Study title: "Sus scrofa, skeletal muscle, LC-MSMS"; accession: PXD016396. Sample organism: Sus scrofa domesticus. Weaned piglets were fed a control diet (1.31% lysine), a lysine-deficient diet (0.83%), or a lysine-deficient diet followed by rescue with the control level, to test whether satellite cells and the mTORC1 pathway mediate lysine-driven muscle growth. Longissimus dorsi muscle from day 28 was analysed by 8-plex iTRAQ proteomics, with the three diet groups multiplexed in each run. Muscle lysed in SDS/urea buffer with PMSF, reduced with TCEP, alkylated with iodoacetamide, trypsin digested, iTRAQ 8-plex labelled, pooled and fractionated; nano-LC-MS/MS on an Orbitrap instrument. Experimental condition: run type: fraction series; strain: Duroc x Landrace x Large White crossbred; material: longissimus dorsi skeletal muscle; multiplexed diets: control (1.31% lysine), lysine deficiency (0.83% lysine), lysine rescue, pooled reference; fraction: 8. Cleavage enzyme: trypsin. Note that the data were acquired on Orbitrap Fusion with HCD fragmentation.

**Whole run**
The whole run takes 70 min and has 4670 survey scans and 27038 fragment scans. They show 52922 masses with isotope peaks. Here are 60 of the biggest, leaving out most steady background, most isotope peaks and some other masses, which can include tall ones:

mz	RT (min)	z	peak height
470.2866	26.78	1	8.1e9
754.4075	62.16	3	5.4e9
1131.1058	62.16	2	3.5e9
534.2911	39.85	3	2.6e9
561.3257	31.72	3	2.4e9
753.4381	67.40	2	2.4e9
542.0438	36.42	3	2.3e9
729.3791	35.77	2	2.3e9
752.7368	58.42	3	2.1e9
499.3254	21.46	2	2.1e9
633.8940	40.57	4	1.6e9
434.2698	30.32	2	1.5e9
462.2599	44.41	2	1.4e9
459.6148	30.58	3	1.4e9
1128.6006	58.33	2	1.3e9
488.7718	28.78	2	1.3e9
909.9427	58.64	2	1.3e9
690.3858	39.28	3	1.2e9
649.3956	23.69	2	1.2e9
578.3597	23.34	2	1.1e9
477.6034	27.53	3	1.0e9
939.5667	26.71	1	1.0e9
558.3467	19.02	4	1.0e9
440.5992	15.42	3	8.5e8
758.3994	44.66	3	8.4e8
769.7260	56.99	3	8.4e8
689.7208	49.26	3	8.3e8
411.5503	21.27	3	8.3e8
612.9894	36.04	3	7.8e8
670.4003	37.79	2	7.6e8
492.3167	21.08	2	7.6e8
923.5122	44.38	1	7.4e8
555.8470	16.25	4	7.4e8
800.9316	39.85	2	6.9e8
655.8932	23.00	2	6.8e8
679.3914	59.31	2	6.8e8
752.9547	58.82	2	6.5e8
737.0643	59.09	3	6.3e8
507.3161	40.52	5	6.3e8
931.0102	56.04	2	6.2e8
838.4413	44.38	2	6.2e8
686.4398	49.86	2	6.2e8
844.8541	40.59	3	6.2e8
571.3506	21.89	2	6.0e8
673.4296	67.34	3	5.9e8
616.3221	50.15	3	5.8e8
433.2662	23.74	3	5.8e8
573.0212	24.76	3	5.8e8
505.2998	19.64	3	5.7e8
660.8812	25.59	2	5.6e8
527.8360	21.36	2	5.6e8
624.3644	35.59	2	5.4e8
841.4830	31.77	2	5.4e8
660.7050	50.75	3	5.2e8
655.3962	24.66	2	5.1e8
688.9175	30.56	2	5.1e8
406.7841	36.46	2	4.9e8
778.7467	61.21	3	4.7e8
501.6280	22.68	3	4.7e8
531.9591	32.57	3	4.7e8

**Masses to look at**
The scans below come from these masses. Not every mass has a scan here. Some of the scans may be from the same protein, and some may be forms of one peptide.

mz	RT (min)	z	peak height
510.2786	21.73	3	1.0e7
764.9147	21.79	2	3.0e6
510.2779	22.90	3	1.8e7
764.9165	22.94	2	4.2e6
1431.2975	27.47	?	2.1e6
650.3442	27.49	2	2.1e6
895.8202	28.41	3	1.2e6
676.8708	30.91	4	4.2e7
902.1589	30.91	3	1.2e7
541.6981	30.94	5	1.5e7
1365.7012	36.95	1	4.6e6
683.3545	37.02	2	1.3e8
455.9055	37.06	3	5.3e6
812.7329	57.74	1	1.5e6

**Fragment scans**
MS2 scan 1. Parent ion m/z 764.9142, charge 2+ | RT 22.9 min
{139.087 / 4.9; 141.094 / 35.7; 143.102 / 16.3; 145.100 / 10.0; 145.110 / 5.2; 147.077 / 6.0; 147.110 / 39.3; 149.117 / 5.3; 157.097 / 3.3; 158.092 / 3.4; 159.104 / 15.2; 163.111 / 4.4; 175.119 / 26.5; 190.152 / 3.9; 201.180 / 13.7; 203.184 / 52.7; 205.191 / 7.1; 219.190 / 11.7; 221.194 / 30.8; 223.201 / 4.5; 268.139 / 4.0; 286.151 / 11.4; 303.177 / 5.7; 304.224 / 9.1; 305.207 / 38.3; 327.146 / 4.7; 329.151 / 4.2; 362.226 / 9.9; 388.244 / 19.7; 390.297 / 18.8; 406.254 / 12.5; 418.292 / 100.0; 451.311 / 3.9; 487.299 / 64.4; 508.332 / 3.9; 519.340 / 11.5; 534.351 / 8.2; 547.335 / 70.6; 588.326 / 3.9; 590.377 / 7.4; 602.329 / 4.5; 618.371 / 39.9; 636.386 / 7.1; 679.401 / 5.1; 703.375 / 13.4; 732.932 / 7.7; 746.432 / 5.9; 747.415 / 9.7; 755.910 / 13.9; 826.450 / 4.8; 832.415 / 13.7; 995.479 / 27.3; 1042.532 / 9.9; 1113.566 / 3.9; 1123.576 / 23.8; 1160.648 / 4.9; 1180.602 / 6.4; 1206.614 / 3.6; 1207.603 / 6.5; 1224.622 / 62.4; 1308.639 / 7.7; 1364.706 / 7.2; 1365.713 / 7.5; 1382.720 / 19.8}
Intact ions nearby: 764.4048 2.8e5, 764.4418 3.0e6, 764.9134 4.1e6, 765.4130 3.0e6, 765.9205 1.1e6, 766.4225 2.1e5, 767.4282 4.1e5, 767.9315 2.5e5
Best hit: TK[iTRAQ8plex]YETDAIQR (confidence 0.99)
Protein: Myosin-1 (MYH1, Q9TV61) (or a close relative)
Assignments: 158.092 (y1-NH3), 175.119 (y1), 286.151 (y2-NH3), 303.177 (y2), 487.299 (y4), 534.351 (b2), 602.329 (y5), 679.401 (b3-H2O), 703.375 (y6), 755.910 (prec-H2O++), 826.450 (b4), 832.415 (y7), 995.479 (y8), 1042.532 (b6), 1113.566 (b7)

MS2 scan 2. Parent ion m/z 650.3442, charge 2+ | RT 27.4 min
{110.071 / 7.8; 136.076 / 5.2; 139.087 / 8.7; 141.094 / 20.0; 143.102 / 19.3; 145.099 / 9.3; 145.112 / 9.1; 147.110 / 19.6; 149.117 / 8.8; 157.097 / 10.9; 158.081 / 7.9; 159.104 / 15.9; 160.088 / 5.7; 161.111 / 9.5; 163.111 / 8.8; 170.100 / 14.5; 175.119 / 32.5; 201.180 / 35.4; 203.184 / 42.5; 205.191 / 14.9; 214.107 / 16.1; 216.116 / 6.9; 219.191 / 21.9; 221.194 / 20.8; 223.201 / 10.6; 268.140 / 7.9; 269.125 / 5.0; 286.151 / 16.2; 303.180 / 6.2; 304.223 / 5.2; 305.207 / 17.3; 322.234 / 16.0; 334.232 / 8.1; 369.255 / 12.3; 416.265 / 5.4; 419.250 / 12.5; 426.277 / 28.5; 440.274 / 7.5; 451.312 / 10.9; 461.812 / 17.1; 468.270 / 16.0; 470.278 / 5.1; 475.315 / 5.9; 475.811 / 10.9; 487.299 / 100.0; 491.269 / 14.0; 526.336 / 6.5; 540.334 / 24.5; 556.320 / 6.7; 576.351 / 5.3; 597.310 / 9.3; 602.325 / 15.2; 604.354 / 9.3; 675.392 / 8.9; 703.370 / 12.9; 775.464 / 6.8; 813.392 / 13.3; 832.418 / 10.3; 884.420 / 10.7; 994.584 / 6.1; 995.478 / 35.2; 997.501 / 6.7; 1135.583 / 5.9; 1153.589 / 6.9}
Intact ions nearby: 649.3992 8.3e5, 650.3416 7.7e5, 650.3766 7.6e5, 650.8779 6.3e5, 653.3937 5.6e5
Compared with scan 1, this peptide measures about 229.14 Da lighter. Recurring here: scan 1's y1, y2, y4, y5, y6 and y7. Moved by the same mass: that scan's b4 to 597.310 (b2 here), b6 to 813.392 (b4 here), b7 to 884.420 (b5 here).
Best hit: [iTRAQ8plex]-YETDAIQR (confidence 0.99)
Protein: Myosin-1 (MYH1, Q9TV61) (or a close relative)
Assignments: 136.076 (immonium Y), 175.119 (y1), 286.151 (y2-NH3), 303.180 (y2), 416.265 (y3), 440.274 (a1), 468.270 (b1), 470.278 (y4-NH3), 487.299 (y4), 597.310 (b2), 602.325 (y5), 703.370 (y6), 813.392 (b4), 832.418 (y7), 884.420 (b5), 997.501 (b6)

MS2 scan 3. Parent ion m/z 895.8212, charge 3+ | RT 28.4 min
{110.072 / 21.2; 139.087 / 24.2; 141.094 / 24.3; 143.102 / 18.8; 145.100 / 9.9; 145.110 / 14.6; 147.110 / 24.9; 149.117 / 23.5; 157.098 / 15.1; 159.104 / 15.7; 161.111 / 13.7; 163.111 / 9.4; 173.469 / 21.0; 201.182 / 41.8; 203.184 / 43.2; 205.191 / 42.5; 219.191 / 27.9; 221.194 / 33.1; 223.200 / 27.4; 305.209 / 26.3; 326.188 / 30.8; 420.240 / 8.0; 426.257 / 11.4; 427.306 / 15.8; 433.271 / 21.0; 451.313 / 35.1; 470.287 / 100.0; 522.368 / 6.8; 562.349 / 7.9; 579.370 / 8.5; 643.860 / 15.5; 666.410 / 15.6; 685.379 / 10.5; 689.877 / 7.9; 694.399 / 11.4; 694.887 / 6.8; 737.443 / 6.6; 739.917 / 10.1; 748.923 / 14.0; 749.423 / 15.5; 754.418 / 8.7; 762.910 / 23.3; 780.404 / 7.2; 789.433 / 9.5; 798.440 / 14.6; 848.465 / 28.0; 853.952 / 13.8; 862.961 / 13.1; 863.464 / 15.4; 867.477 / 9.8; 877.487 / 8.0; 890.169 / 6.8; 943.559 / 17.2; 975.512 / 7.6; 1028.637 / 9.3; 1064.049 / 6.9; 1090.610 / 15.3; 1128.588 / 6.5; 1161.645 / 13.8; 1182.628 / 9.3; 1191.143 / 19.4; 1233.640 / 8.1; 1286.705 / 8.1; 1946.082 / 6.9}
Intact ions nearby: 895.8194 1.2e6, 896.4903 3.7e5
Best hit: [iTRAQ8plex]-QK[iTRAQ8plex]YEETHAELE[Dehydrated]ASQK[iTRAQ8plex] (confidence 0.60); alternatively [iTRAQ8plex]-QK[iTRAQ8plex]YEETHAE[Dehydrated]LEASQK[iTRAQ8plex] (confidence 0.30)
Localization is not certain.
Protein: Myosin-1 (MYH1, Q9TV61) (or a close relative)
Assignments (top candidate): 110.072 (immonium H), 433.271 (b1), 451.313 (y1), 562.349 (y2-NH3), 579.370 (y2), 643.860 (b5++), 666.410 (y3), 685.379 (b6-H2O++), 694.399 (b6++), 737.443 (y4), 754.418 (b7-NH3++), 762.910 (b7++), 789.433 (b8-H2O++), 798.440 (b8++), 848.465 (y5), 853.952 (b9-H2O++), 862.961 (b9++), 863.464 (b9++ isotope), 943.559 (y6-H2O), 1028.637 (b3), 1090.610 (y7), 1161.645 (y8), 1286.705 (b5)

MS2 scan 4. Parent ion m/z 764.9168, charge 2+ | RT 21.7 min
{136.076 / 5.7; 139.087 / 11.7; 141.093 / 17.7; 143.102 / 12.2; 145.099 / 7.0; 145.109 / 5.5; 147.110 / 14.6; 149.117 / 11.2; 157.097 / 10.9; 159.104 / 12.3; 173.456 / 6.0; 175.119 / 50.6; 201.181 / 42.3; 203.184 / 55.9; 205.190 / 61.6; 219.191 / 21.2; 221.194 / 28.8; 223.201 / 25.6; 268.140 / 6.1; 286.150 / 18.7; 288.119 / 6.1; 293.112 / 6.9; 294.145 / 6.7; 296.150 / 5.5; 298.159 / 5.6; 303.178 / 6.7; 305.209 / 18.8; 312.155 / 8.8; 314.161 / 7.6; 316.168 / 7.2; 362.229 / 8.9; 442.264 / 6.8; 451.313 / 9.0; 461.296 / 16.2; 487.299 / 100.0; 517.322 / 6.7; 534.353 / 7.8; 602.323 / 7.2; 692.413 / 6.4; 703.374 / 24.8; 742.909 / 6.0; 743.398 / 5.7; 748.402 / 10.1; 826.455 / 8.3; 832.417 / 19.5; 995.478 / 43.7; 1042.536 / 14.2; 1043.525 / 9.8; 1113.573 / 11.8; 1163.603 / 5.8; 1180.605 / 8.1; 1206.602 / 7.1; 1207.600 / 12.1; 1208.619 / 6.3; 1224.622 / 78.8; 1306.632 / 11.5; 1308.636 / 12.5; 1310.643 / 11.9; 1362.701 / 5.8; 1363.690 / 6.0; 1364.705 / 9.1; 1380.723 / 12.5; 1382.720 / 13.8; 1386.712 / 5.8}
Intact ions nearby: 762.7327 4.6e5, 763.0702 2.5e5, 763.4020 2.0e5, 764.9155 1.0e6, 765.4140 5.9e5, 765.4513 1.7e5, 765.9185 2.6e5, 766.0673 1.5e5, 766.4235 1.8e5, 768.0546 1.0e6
The same precursor as scan 1. Recurring here: that scan's b7, y1, y2, y4, y5, y6, y7 and y8.
Best hit: TK[iTRAQ8plex]YETDAIQR (confidence 0.99)
Protein: Myosin-1 (MYH1, Q9TV61) (or a close relative)
Assignments: 136.076 (immonium Y), 175.119 (y1), 286.150 (y2-NH3), 288.119 (int. TDA), 303.178 (y2), 487.299 (y4), 534.353 (b2), 602.323 (y5), 703.374 (y6), 826.455 (b4), 832.417 (y7), 995.478 (y8), 1042.536 (b6), 1113.573 (b7)

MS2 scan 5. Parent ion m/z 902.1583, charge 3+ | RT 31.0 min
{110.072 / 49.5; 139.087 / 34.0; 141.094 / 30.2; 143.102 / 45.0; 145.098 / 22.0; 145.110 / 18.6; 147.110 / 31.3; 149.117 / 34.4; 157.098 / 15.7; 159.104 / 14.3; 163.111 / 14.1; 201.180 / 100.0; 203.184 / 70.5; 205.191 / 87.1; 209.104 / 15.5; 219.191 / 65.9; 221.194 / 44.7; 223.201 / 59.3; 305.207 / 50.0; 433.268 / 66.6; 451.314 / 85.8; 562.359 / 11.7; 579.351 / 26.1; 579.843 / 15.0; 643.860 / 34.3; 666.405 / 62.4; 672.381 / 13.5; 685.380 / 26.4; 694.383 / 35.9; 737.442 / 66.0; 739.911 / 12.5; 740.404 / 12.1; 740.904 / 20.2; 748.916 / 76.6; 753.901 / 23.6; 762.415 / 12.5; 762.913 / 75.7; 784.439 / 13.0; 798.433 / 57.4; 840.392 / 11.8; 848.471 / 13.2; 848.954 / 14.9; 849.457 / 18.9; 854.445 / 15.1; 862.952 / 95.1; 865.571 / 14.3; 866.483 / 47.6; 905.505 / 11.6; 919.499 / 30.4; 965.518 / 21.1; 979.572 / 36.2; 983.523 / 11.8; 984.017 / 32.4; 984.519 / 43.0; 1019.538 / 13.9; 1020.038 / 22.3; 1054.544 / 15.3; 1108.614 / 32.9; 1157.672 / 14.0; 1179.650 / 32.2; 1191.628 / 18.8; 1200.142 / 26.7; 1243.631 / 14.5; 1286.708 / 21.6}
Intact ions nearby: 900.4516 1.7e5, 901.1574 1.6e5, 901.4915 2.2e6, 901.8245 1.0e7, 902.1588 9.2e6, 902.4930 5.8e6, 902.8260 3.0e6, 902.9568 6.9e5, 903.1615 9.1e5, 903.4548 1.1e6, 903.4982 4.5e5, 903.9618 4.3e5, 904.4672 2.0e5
Best hit: [iTRAQ8plex]-QK[iTRAQ8plex]YEETHAELEASQK[iTRAQ8plex] selected as M+1 (confidence 0.99)
Protein: Myosin-1 (MYH1, Q9TV61) (or a close relative)
Assignments: 110.072 (immonium H), 209.104 (int. HA), 433.268 (b1), 451.314 (y1), 643.860 (b5++), 666.405 (y3), 685.380 (b6-H2O++), 694.383 (b6++), 737.442 (y4), 753.901 (b7-H2O++), 762.913 (b7++), 798.433 (b8++), 848.471 (y5-H2O), 849.457 (y5-NH3), 854.445 (b9-NH3++), 862.952 (b9++), 865.571 (b2), 866.483 (y5), 919.499 (b10++), 979.572 (y6), 984.017 (b11++), 984.519 (b11++ isotope), 1019.538 (b12++), 1020.038 (b12++ isotope), 1054.544 (b13-NH3++), 1108.614 (y7), 1157.672 (b4), 1179.650 (y8), 1286.708 (b5)

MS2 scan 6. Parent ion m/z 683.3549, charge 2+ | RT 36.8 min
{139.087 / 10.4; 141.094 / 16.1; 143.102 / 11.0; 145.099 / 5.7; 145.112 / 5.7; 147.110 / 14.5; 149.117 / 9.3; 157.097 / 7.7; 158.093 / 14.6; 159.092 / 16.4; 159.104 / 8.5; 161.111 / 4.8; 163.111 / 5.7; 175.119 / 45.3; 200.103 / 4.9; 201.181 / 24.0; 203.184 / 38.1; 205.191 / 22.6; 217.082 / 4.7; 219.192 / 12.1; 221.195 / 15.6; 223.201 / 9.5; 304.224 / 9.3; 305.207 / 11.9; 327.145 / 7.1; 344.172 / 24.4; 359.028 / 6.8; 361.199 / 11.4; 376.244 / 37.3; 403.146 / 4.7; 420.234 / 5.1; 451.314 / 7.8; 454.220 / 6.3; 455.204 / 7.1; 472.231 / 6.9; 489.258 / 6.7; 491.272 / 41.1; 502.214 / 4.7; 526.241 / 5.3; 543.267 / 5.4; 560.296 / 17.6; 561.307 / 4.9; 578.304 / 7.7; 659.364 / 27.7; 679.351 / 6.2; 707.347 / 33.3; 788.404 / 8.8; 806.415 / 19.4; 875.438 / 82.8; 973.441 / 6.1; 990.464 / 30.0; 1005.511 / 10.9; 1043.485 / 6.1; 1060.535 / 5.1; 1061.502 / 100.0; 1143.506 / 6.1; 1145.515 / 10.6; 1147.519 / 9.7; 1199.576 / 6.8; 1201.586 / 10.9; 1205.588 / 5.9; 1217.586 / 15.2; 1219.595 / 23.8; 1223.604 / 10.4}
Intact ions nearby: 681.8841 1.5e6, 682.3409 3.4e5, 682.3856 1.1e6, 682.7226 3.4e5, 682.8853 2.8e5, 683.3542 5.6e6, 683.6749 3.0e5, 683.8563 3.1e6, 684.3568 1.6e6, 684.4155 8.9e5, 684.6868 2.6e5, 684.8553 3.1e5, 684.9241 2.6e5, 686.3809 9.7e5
Best hit: [iTRAQ8plex]-AN[Deamidated]SEVAQWR (confidence 0.99)
Protein: Myosin-1 (MYH1, Q9TV61) (or a close relative)
Assignments: 158.093 (y1-NH3), 159.092 (immonium W), 175.119 (y1), 200.103 (int. AQ), 217.082 (int. SE), 344.172 (y2-NH3), 361.199 (y2), 376.244 (b1), 472.231 (y3-NH3), 489.258 (y3), 491.272 (b2), 543.267 (y4-NH3), 560.296 (y4), 578.304 (b3), 659.364 (y5), 707.347 (b4), 788.404 (y6), 806.415 (b5), 875.438 (y7), 973.441 (y8-NH3), 990.464 (y8), 1005.511 (b7)

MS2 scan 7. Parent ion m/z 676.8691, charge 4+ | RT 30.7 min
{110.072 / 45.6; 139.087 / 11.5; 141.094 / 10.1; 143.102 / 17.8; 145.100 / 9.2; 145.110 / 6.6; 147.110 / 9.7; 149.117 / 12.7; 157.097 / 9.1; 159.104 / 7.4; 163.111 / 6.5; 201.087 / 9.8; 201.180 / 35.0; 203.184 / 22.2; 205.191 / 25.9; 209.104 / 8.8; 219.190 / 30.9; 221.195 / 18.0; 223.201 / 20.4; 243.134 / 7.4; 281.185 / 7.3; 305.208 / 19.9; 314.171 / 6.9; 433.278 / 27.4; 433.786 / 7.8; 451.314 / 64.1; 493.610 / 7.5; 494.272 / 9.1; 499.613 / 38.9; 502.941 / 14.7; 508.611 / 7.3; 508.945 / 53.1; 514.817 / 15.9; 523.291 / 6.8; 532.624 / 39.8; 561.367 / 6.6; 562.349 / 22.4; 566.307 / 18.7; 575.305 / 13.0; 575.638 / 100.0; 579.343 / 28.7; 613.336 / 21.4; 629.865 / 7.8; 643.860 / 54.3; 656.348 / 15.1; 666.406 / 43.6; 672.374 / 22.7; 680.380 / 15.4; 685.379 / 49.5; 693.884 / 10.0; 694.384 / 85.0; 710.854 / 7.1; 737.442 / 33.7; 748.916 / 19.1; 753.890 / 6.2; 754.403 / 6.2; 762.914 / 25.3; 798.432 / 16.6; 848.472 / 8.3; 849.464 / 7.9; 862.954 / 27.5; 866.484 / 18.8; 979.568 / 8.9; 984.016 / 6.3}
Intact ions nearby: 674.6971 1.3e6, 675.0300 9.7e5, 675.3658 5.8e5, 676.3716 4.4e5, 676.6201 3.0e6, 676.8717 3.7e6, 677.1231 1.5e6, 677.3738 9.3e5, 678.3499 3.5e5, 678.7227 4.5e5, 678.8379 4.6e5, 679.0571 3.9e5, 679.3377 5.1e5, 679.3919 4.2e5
Best hit: [iTRAQ8plex]-QK[iTRAQ8plex]YEETHAELEASQK[iTRAQ8plex] selected as M+1 (confidence 0.99)
Protein: Myosin-1 (MYH1, Q9TV61) (or a close relative)
Assignments: 110.072 (immonium H), 201.087 (int. AE), 209.104 (int. HA), 243.134 (int. EL), 314.171 (int. AEL), 451.314 (y1), 508.945 (b7+++), 514.817 (b3++), 532.624 (b8+++), 561.367 (y2-H2O), 562.349 (y2-NH3), 575.638 (b9+++), 579.343 (b4++), 613.336 (b10+++), 643.860 (b5++), 656.348 (b11+++), 666.406 (y3), 685.379 (b6-H2O++), 694.384 (b6++), 737.442 (y4), 754.403 (b7-NH3++), 762.914 (b7++), 798.432 (b8++), 848.472 (y5-H2O), 849.464 (y5-NH3), 862.954 (b9++), 866.484 (y5), 979.568 (y6), 984.016 (b11++)

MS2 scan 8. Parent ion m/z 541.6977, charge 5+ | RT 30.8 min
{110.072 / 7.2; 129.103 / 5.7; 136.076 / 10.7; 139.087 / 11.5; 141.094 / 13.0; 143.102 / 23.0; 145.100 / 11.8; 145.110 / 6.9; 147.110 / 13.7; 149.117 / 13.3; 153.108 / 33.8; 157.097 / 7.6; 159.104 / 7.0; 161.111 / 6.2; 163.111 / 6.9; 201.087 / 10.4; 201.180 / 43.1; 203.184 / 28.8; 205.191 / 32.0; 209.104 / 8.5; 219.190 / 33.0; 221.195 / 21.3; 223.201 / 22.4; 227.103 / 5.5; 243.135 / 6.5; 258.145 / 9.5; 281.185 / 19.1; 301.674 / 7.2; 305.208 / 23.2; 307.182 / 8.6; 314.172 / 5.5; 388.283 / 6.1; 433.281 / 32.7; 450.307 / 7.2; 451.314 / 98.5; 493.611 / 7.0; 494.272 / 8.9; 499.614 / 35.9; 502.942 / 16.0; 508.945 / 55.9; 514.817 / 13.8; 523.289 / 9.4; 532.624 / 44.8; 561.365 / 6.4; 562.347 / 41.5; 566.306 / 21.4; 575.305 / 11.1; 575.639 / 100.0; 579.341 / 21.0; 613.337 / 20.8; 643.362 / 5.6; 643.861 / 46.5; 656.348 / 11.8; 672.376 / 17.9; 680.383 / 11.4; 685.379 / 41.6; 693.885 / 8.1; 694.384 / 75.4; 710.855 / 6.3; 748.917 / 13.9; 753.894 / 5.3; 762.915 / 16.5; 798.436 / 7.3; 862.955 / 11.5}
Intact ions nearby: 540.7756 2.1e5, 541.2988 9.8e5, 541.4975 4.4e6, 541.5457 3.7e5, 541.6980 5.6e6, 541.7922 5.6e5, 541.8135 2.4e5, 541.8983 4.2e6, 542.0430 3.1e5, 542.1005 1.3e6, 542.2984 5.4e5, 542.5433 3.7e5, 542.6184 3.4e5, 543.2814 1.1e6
Best hit: [iTRAQ8plex]-QK[iTRAQ8plex]YEETHAELEASQK[iTRAQ8plex] selected as M+1 (confidence 0.99)
Protein: Myosin-1 (MYH1, Q9TV61) (or a close relative)
Assignments: 110.072 (immonium H), 136.076 (immonium Y), 201.087 (int. AE), 209.104 (int. HA), 243.135 (int. EL), 314.172 (int. AEL), 451.314 (y1), 508.945 (b7+++), 514.817 (b3++), 532.624 (b8+++), 561.365 (y2-H2O), 562.347 (y2-NH3), 575.639 (b9+++), 579.341 (b4++), 613.337 (b10+++), 643.861 (b5++), 656.348 (b11+++), 685.379 (b6-H2O++), 694.384 (b6++), 762.915 (b7++), 798.436 (b8++), 862.955 (b9++)

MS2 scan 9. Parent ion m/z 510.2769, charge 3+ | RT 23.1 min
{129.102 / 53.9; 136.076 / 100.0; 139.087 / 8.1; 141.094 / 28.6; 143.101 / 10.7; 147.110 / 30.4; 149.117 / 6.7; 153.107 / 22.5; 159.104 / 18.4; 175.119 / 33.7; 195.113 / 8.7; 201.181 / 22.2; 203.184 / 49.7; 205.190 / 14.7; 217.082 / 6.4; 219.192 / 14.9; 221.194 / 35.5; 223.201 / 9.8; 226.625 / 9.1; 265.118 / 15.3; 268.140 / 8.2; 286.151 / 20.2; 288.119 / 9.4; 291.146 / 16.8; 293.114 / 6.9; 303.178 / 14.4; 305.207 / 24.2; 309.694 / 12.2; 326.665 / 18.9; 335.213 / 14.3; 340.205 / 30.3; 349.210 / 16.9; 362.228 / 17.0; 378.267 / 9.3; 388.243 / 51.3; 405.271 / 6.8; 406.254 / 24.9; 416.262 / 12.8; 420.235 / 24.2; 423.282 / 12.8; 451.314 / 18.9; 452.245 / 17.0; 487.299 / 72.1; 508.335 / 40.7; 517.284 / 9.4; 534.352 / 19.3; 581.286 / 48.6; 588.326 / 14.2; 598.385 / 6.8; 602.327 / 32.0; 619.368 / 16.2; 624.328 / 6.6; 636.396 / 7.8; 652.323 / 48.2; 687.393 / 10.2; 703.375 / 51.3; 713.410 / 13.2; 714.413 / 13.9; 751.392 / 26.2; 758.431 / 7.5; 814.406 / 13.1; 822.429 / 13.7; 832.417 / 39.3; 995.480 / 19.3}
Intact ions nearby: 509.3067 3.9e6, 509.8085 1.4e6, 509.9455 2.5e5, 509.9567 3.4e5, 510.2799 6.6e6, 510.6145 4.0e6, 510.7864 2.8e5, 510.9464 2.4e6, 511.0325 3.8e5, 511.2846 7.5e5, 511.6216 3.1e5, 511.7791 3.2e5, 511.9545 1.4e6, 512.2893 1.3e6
Same neutral mass as scan 1, at another charge and at about the same time. Recurring here: that scan's b2, y1, y2, y4, y5, y6, y7 and y8.
Best hit: TK[iTRAQ8plex]YETDAIQR (confidence 0.99)
Protein: Myosin-1 (MYH1, Q9TV61) (or a close relative)
Assignments: 136.076 (immonium Y), 175.119 (y1), 286.151 (y2-NH3), 288.119 (int. TDA), 303.178 (y2), 340.205 (b3-H2O++), 349.210 (b3++), 416.262 (y3), 487.299 (y4), 534.352 (b2), 602.327 (y5), 703.375 (y6), 814.406 (y7-H2O), 832.417 (y7), 995.480 (y8)

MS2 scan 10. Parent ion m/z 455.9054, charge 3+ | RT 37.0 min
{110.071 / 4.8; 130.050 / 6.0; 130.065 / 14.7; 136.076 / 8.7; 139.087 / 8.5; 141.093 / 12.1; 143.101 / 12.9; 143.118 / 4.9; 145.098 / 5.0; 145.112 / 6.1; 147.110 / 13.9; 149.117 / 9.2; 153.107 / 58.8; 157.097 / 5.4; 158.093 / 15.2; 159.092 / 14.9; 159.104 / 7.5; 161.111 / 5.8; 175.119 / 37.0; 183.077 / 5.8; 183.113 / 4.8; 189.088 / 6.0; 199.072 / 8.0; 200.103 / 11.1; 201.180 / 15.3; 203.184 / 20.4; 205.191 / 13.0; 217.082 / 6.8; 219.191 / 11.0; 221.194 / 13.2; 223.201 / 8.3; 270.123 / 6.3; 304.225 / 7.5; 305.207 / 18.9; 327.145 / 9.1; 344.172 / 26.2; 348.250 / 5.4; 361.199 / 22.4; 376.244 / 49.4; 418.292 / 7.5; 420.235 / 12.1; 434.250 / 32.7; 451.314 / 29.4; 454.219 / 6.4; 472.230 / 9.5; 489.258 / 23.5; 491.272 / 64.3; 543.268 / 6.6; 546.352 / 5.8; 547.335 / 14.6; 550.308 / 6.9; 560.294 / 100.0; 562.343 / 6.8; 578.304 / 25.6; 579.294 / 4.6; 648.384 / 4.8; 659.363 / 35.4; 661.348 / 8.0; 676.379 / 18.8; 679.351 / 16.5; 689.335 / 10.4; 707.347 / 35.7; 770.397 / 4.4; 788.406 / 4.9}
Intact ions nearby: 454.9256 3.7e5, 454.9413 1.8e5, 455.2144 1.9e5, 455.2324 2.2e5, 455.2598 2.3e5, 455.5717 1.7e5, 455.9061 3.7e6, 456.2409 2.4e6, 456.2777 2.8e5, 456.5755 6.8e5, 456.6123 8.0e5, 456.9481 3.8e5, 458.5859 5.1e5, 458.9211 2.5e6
The same neutral mass as scan 6, at another charge and at about the same time. Recurring here: that scan's b3, b4, y1, y2, y3, y4, y5 and y6.
Best hit: [iTRAQ8plex]-AN[Deamidated]SEVAQWR (confidence 0.99)
Protein: Myosin-1 (MYH1, Q9TV61) (or a close relative)
Assignments: 158.093 (y1-NH3), 159.092 (immonium W), 175.119 (y1), 189.088 (int. SE-CO), 199.072 (int. SE-H2O), 200.103 (int. AQ), 217.082 (int. SE), 344.172 (y2-NH3), 361.199 (y2), 472.230 (y3-NH3), 489.258 (y3), 491.272 (b2), 543.268 (y4-NH3), 560.294 (y4), 578.304 (b3), 659.363 (y5), 689.335 (b4-H2O), 707.347 (b4), 770.397 (y6-H2O), 788.406 (y6)

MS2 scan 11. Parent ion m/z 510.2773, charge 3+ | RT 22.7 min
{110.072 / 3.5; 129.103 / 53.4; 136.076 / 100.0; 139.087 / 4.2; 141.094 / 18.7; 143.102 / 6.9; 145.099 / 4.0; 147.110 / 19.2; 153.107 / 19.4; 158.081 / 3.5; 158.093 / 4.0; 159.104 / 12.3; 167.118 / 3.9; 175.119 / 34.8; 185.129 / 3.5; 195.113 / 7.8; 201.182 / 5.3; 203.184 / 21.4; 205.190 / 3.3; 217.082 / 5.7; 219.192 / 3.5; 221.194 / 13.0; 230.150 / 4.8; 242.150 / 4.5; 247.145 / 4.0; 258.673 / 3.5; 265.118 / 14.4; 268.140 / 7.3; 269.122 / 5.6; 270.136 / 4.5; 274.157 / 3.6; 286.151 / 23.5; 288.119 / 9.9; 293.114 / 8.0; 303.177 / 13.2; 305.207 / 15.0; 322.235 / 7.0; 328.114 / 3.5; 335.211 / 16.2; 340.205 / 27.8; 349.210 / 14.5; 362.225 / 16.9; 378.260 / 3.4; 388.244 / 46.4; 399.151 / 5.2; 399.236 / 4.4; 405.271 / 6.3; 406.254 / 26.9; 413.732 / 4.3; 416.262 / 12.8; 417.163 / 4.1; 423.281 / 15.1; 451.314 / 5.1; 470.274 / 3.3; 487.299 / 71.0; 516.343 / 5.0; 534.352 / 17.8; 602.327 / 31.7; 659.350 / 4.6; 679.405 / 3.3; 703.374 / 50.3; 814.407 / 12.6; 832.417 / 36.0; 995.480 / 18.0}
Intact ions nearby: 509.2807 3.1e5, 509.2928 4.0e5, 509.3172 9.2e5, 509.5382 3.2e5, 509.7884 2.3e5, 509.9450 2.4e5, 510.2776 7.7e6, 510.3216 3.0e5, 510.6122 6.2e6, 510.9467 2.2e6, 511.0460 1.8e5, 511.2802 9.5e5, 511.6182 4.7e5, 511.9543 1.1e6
Same precursor as scan 9 and at about the same time. The peaks in common include that scan's y1, y2, y3, y4, y5, y6, y7 and y8.
Best hit: TK[iTRAQ8plex]YETDAIQR (confidence 0.99)
Protein: Myosin-1 (MYH1, Q9TV61) (or a close relative)
Assignments: 136.076 (immonium Y), 158.093 (y1-NH3), 175.119 (y1), 185.129 (int. AI), 217.082 (int. TD), 242.150 (int. IQ), 258.673 (b2-H2O++), 265.118 (int. YE-CO), 286.151 (y2-NH3), 288.119 (int. TDA), 293.114 (int. YE), 303.177 (y2), 340.205 (b3-H2O++), 349.210 (b3++), 399.236 (y3-NH3), 413.732 (b4++), 416.262 (y3), 417.163 (int. ETDA), 470.274 (y4-NH3), 487.299 (y4), 516.343 (b2-H2O), 534.352 (b2), 602.327 (y5), 679.405 (b3-H2O), 703.374 (y6), 814.407 (y7-H2O), 832.417 (y7), 995.480 (y8)

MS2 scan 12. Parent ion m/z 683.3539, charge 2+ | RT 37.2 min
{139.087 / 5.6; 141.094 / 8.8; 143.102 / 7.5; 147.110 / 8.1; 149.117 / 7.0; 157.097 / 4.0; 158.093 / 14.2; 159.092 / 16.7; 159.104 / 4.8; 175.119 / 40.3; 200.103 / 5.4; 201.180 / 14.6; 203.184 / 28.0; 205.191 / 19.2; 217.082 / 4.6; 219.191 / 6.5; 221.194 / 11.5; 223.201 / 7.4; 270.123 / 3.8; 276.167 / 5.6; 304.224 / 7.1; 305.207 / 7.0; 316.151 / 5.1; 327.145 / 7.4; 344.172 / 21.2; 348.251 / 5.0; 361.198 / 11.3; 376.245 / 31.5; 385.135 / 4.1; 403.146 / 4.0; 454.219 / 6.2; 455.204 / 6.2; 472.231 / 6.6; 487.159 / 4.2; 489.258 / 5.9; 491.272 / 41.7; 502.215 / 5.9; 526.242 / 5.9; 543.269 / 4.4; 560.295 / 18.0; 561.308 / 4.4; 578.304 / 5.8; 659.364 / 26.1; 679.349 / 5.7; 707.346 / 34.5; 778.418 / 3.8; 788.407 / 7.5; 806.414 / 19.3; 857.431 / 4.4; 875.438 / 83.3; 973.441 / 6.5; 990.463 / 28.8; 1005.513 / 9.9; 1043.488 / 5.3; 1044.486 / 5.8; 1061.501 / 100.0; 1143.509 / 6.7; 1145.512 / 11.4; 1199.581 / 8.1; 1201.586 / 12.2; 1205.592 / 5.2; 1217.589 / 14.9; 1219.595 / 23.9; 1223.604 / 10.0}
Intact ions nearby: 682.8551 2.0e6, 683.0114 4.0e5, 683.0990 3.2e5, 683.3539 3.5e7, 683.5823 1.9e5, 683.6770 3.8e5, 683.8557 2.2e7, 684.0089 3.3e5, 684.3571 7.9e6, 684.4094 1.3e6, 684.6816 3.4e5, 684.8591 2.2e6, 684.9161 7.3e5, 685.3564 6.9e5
The same neutral mass as scan 10, in a different charge state and at about the same time. Recurring here: that scan's b3, b4, y1, y2, y3, y4, y5 and y6.
Best hit: [iTRAQ8plex]-AN[Deamidated]SEVAQWR (confidence 0.99)
Protein: Myosin-1 (MYH1, Q9TV61) (or a close relative)
Assignments: 158.093 (y1-NH3), 159.092 (immonium W), 175.119 (y1), 200.103 (int. AQ), 217.082 (int. SE), 316.151 (int. SEV), 344.172 (y2-NH3), 348.251 (a1), 361.198 (y2), 376.245 (b1), 472.231 (y3-NH3), 489.258 (y3), 491.272 (b2), 543.269 (y4-NH3), 560.295 (y4), 578.304 (b3), 659.364 (y5), 707.346 (b4), 788.407 (y6), 806.414 (b5), 857.431 (y7-H2O), 875.438 (y7), 973.441 (y8-NH3), 990.463 (y8), 1005.513 (b7)

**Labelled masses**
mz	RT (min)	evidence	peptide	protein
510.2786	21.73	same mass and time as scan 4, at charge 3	TK[iTRAQ8plex]YETDAIQR	MYH1 (or a close relative)
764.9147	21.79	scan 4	TK[iTRAQ8plex]YETDAIQR	MYH1 (or a close relative)
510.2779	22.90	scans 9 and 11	TK[iTRAQ8plex]YETDAIQR	MYH1 (or a close relative)
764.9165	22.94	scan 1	TK[iTRAQ8plex]YETDAIQR	MYH1 (or a close relative)
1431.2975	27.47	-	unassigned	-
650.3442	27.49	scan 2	[iTRAQ8plex]-YETDAIQR	MYH1 (or a close relative)
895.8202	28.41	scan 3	[iTRAQ8plex]-QK[iTRAQ8plex]YEETHAELE[Dehydrated]ASQK[iTRAQ8plex] (site uncertain)	MYH1 (or a close relative)
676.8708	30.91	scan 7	[iTRAQ8plex]-QK[iTRAQ8plex]YEETHAELEASQK[iTRAQ8plex] selected as M+1	MYH1 (or a close relative)
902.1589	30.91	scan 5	[iTRAQ8plex]-QK[iTRAQ8plex]YEETHAELEASQK[iTRAQ8plex] selected as M+1	MYH1 (or a close relative)
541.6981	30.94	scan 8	[iTRAQ8plex]-QK[iTRAQ8plex]YEETHAELEASQK[iTRAQ8plex] selected as M+1	MYH1 (or a close relative)
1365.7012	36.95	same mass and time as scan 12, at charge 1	[iTRAQ8plex]-AN[Deamidated]SEVAQWR	MYH1 (or a close relative)
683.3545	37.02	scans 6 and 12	[iTRAQ8plex]-AN[Deamidated]SEVAQWR	MYH1 (or a close relative)
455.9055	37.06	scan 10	[iTRAQ8plex]-AN[Deamidated]SEVAQWR	MYH1 (or a close relative)
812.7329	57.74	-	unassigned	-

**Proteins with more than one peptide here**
- Scans 1, 2, 3, 4, 5, 6, 7, 8, 9, 10, 11 and 12: 4 peptides of Myosin-1 (MYH1, Q9TV61). These scans cover residues 1368-1386 and 1462-1476 of its 1939 residues. Each could also come from a close relative.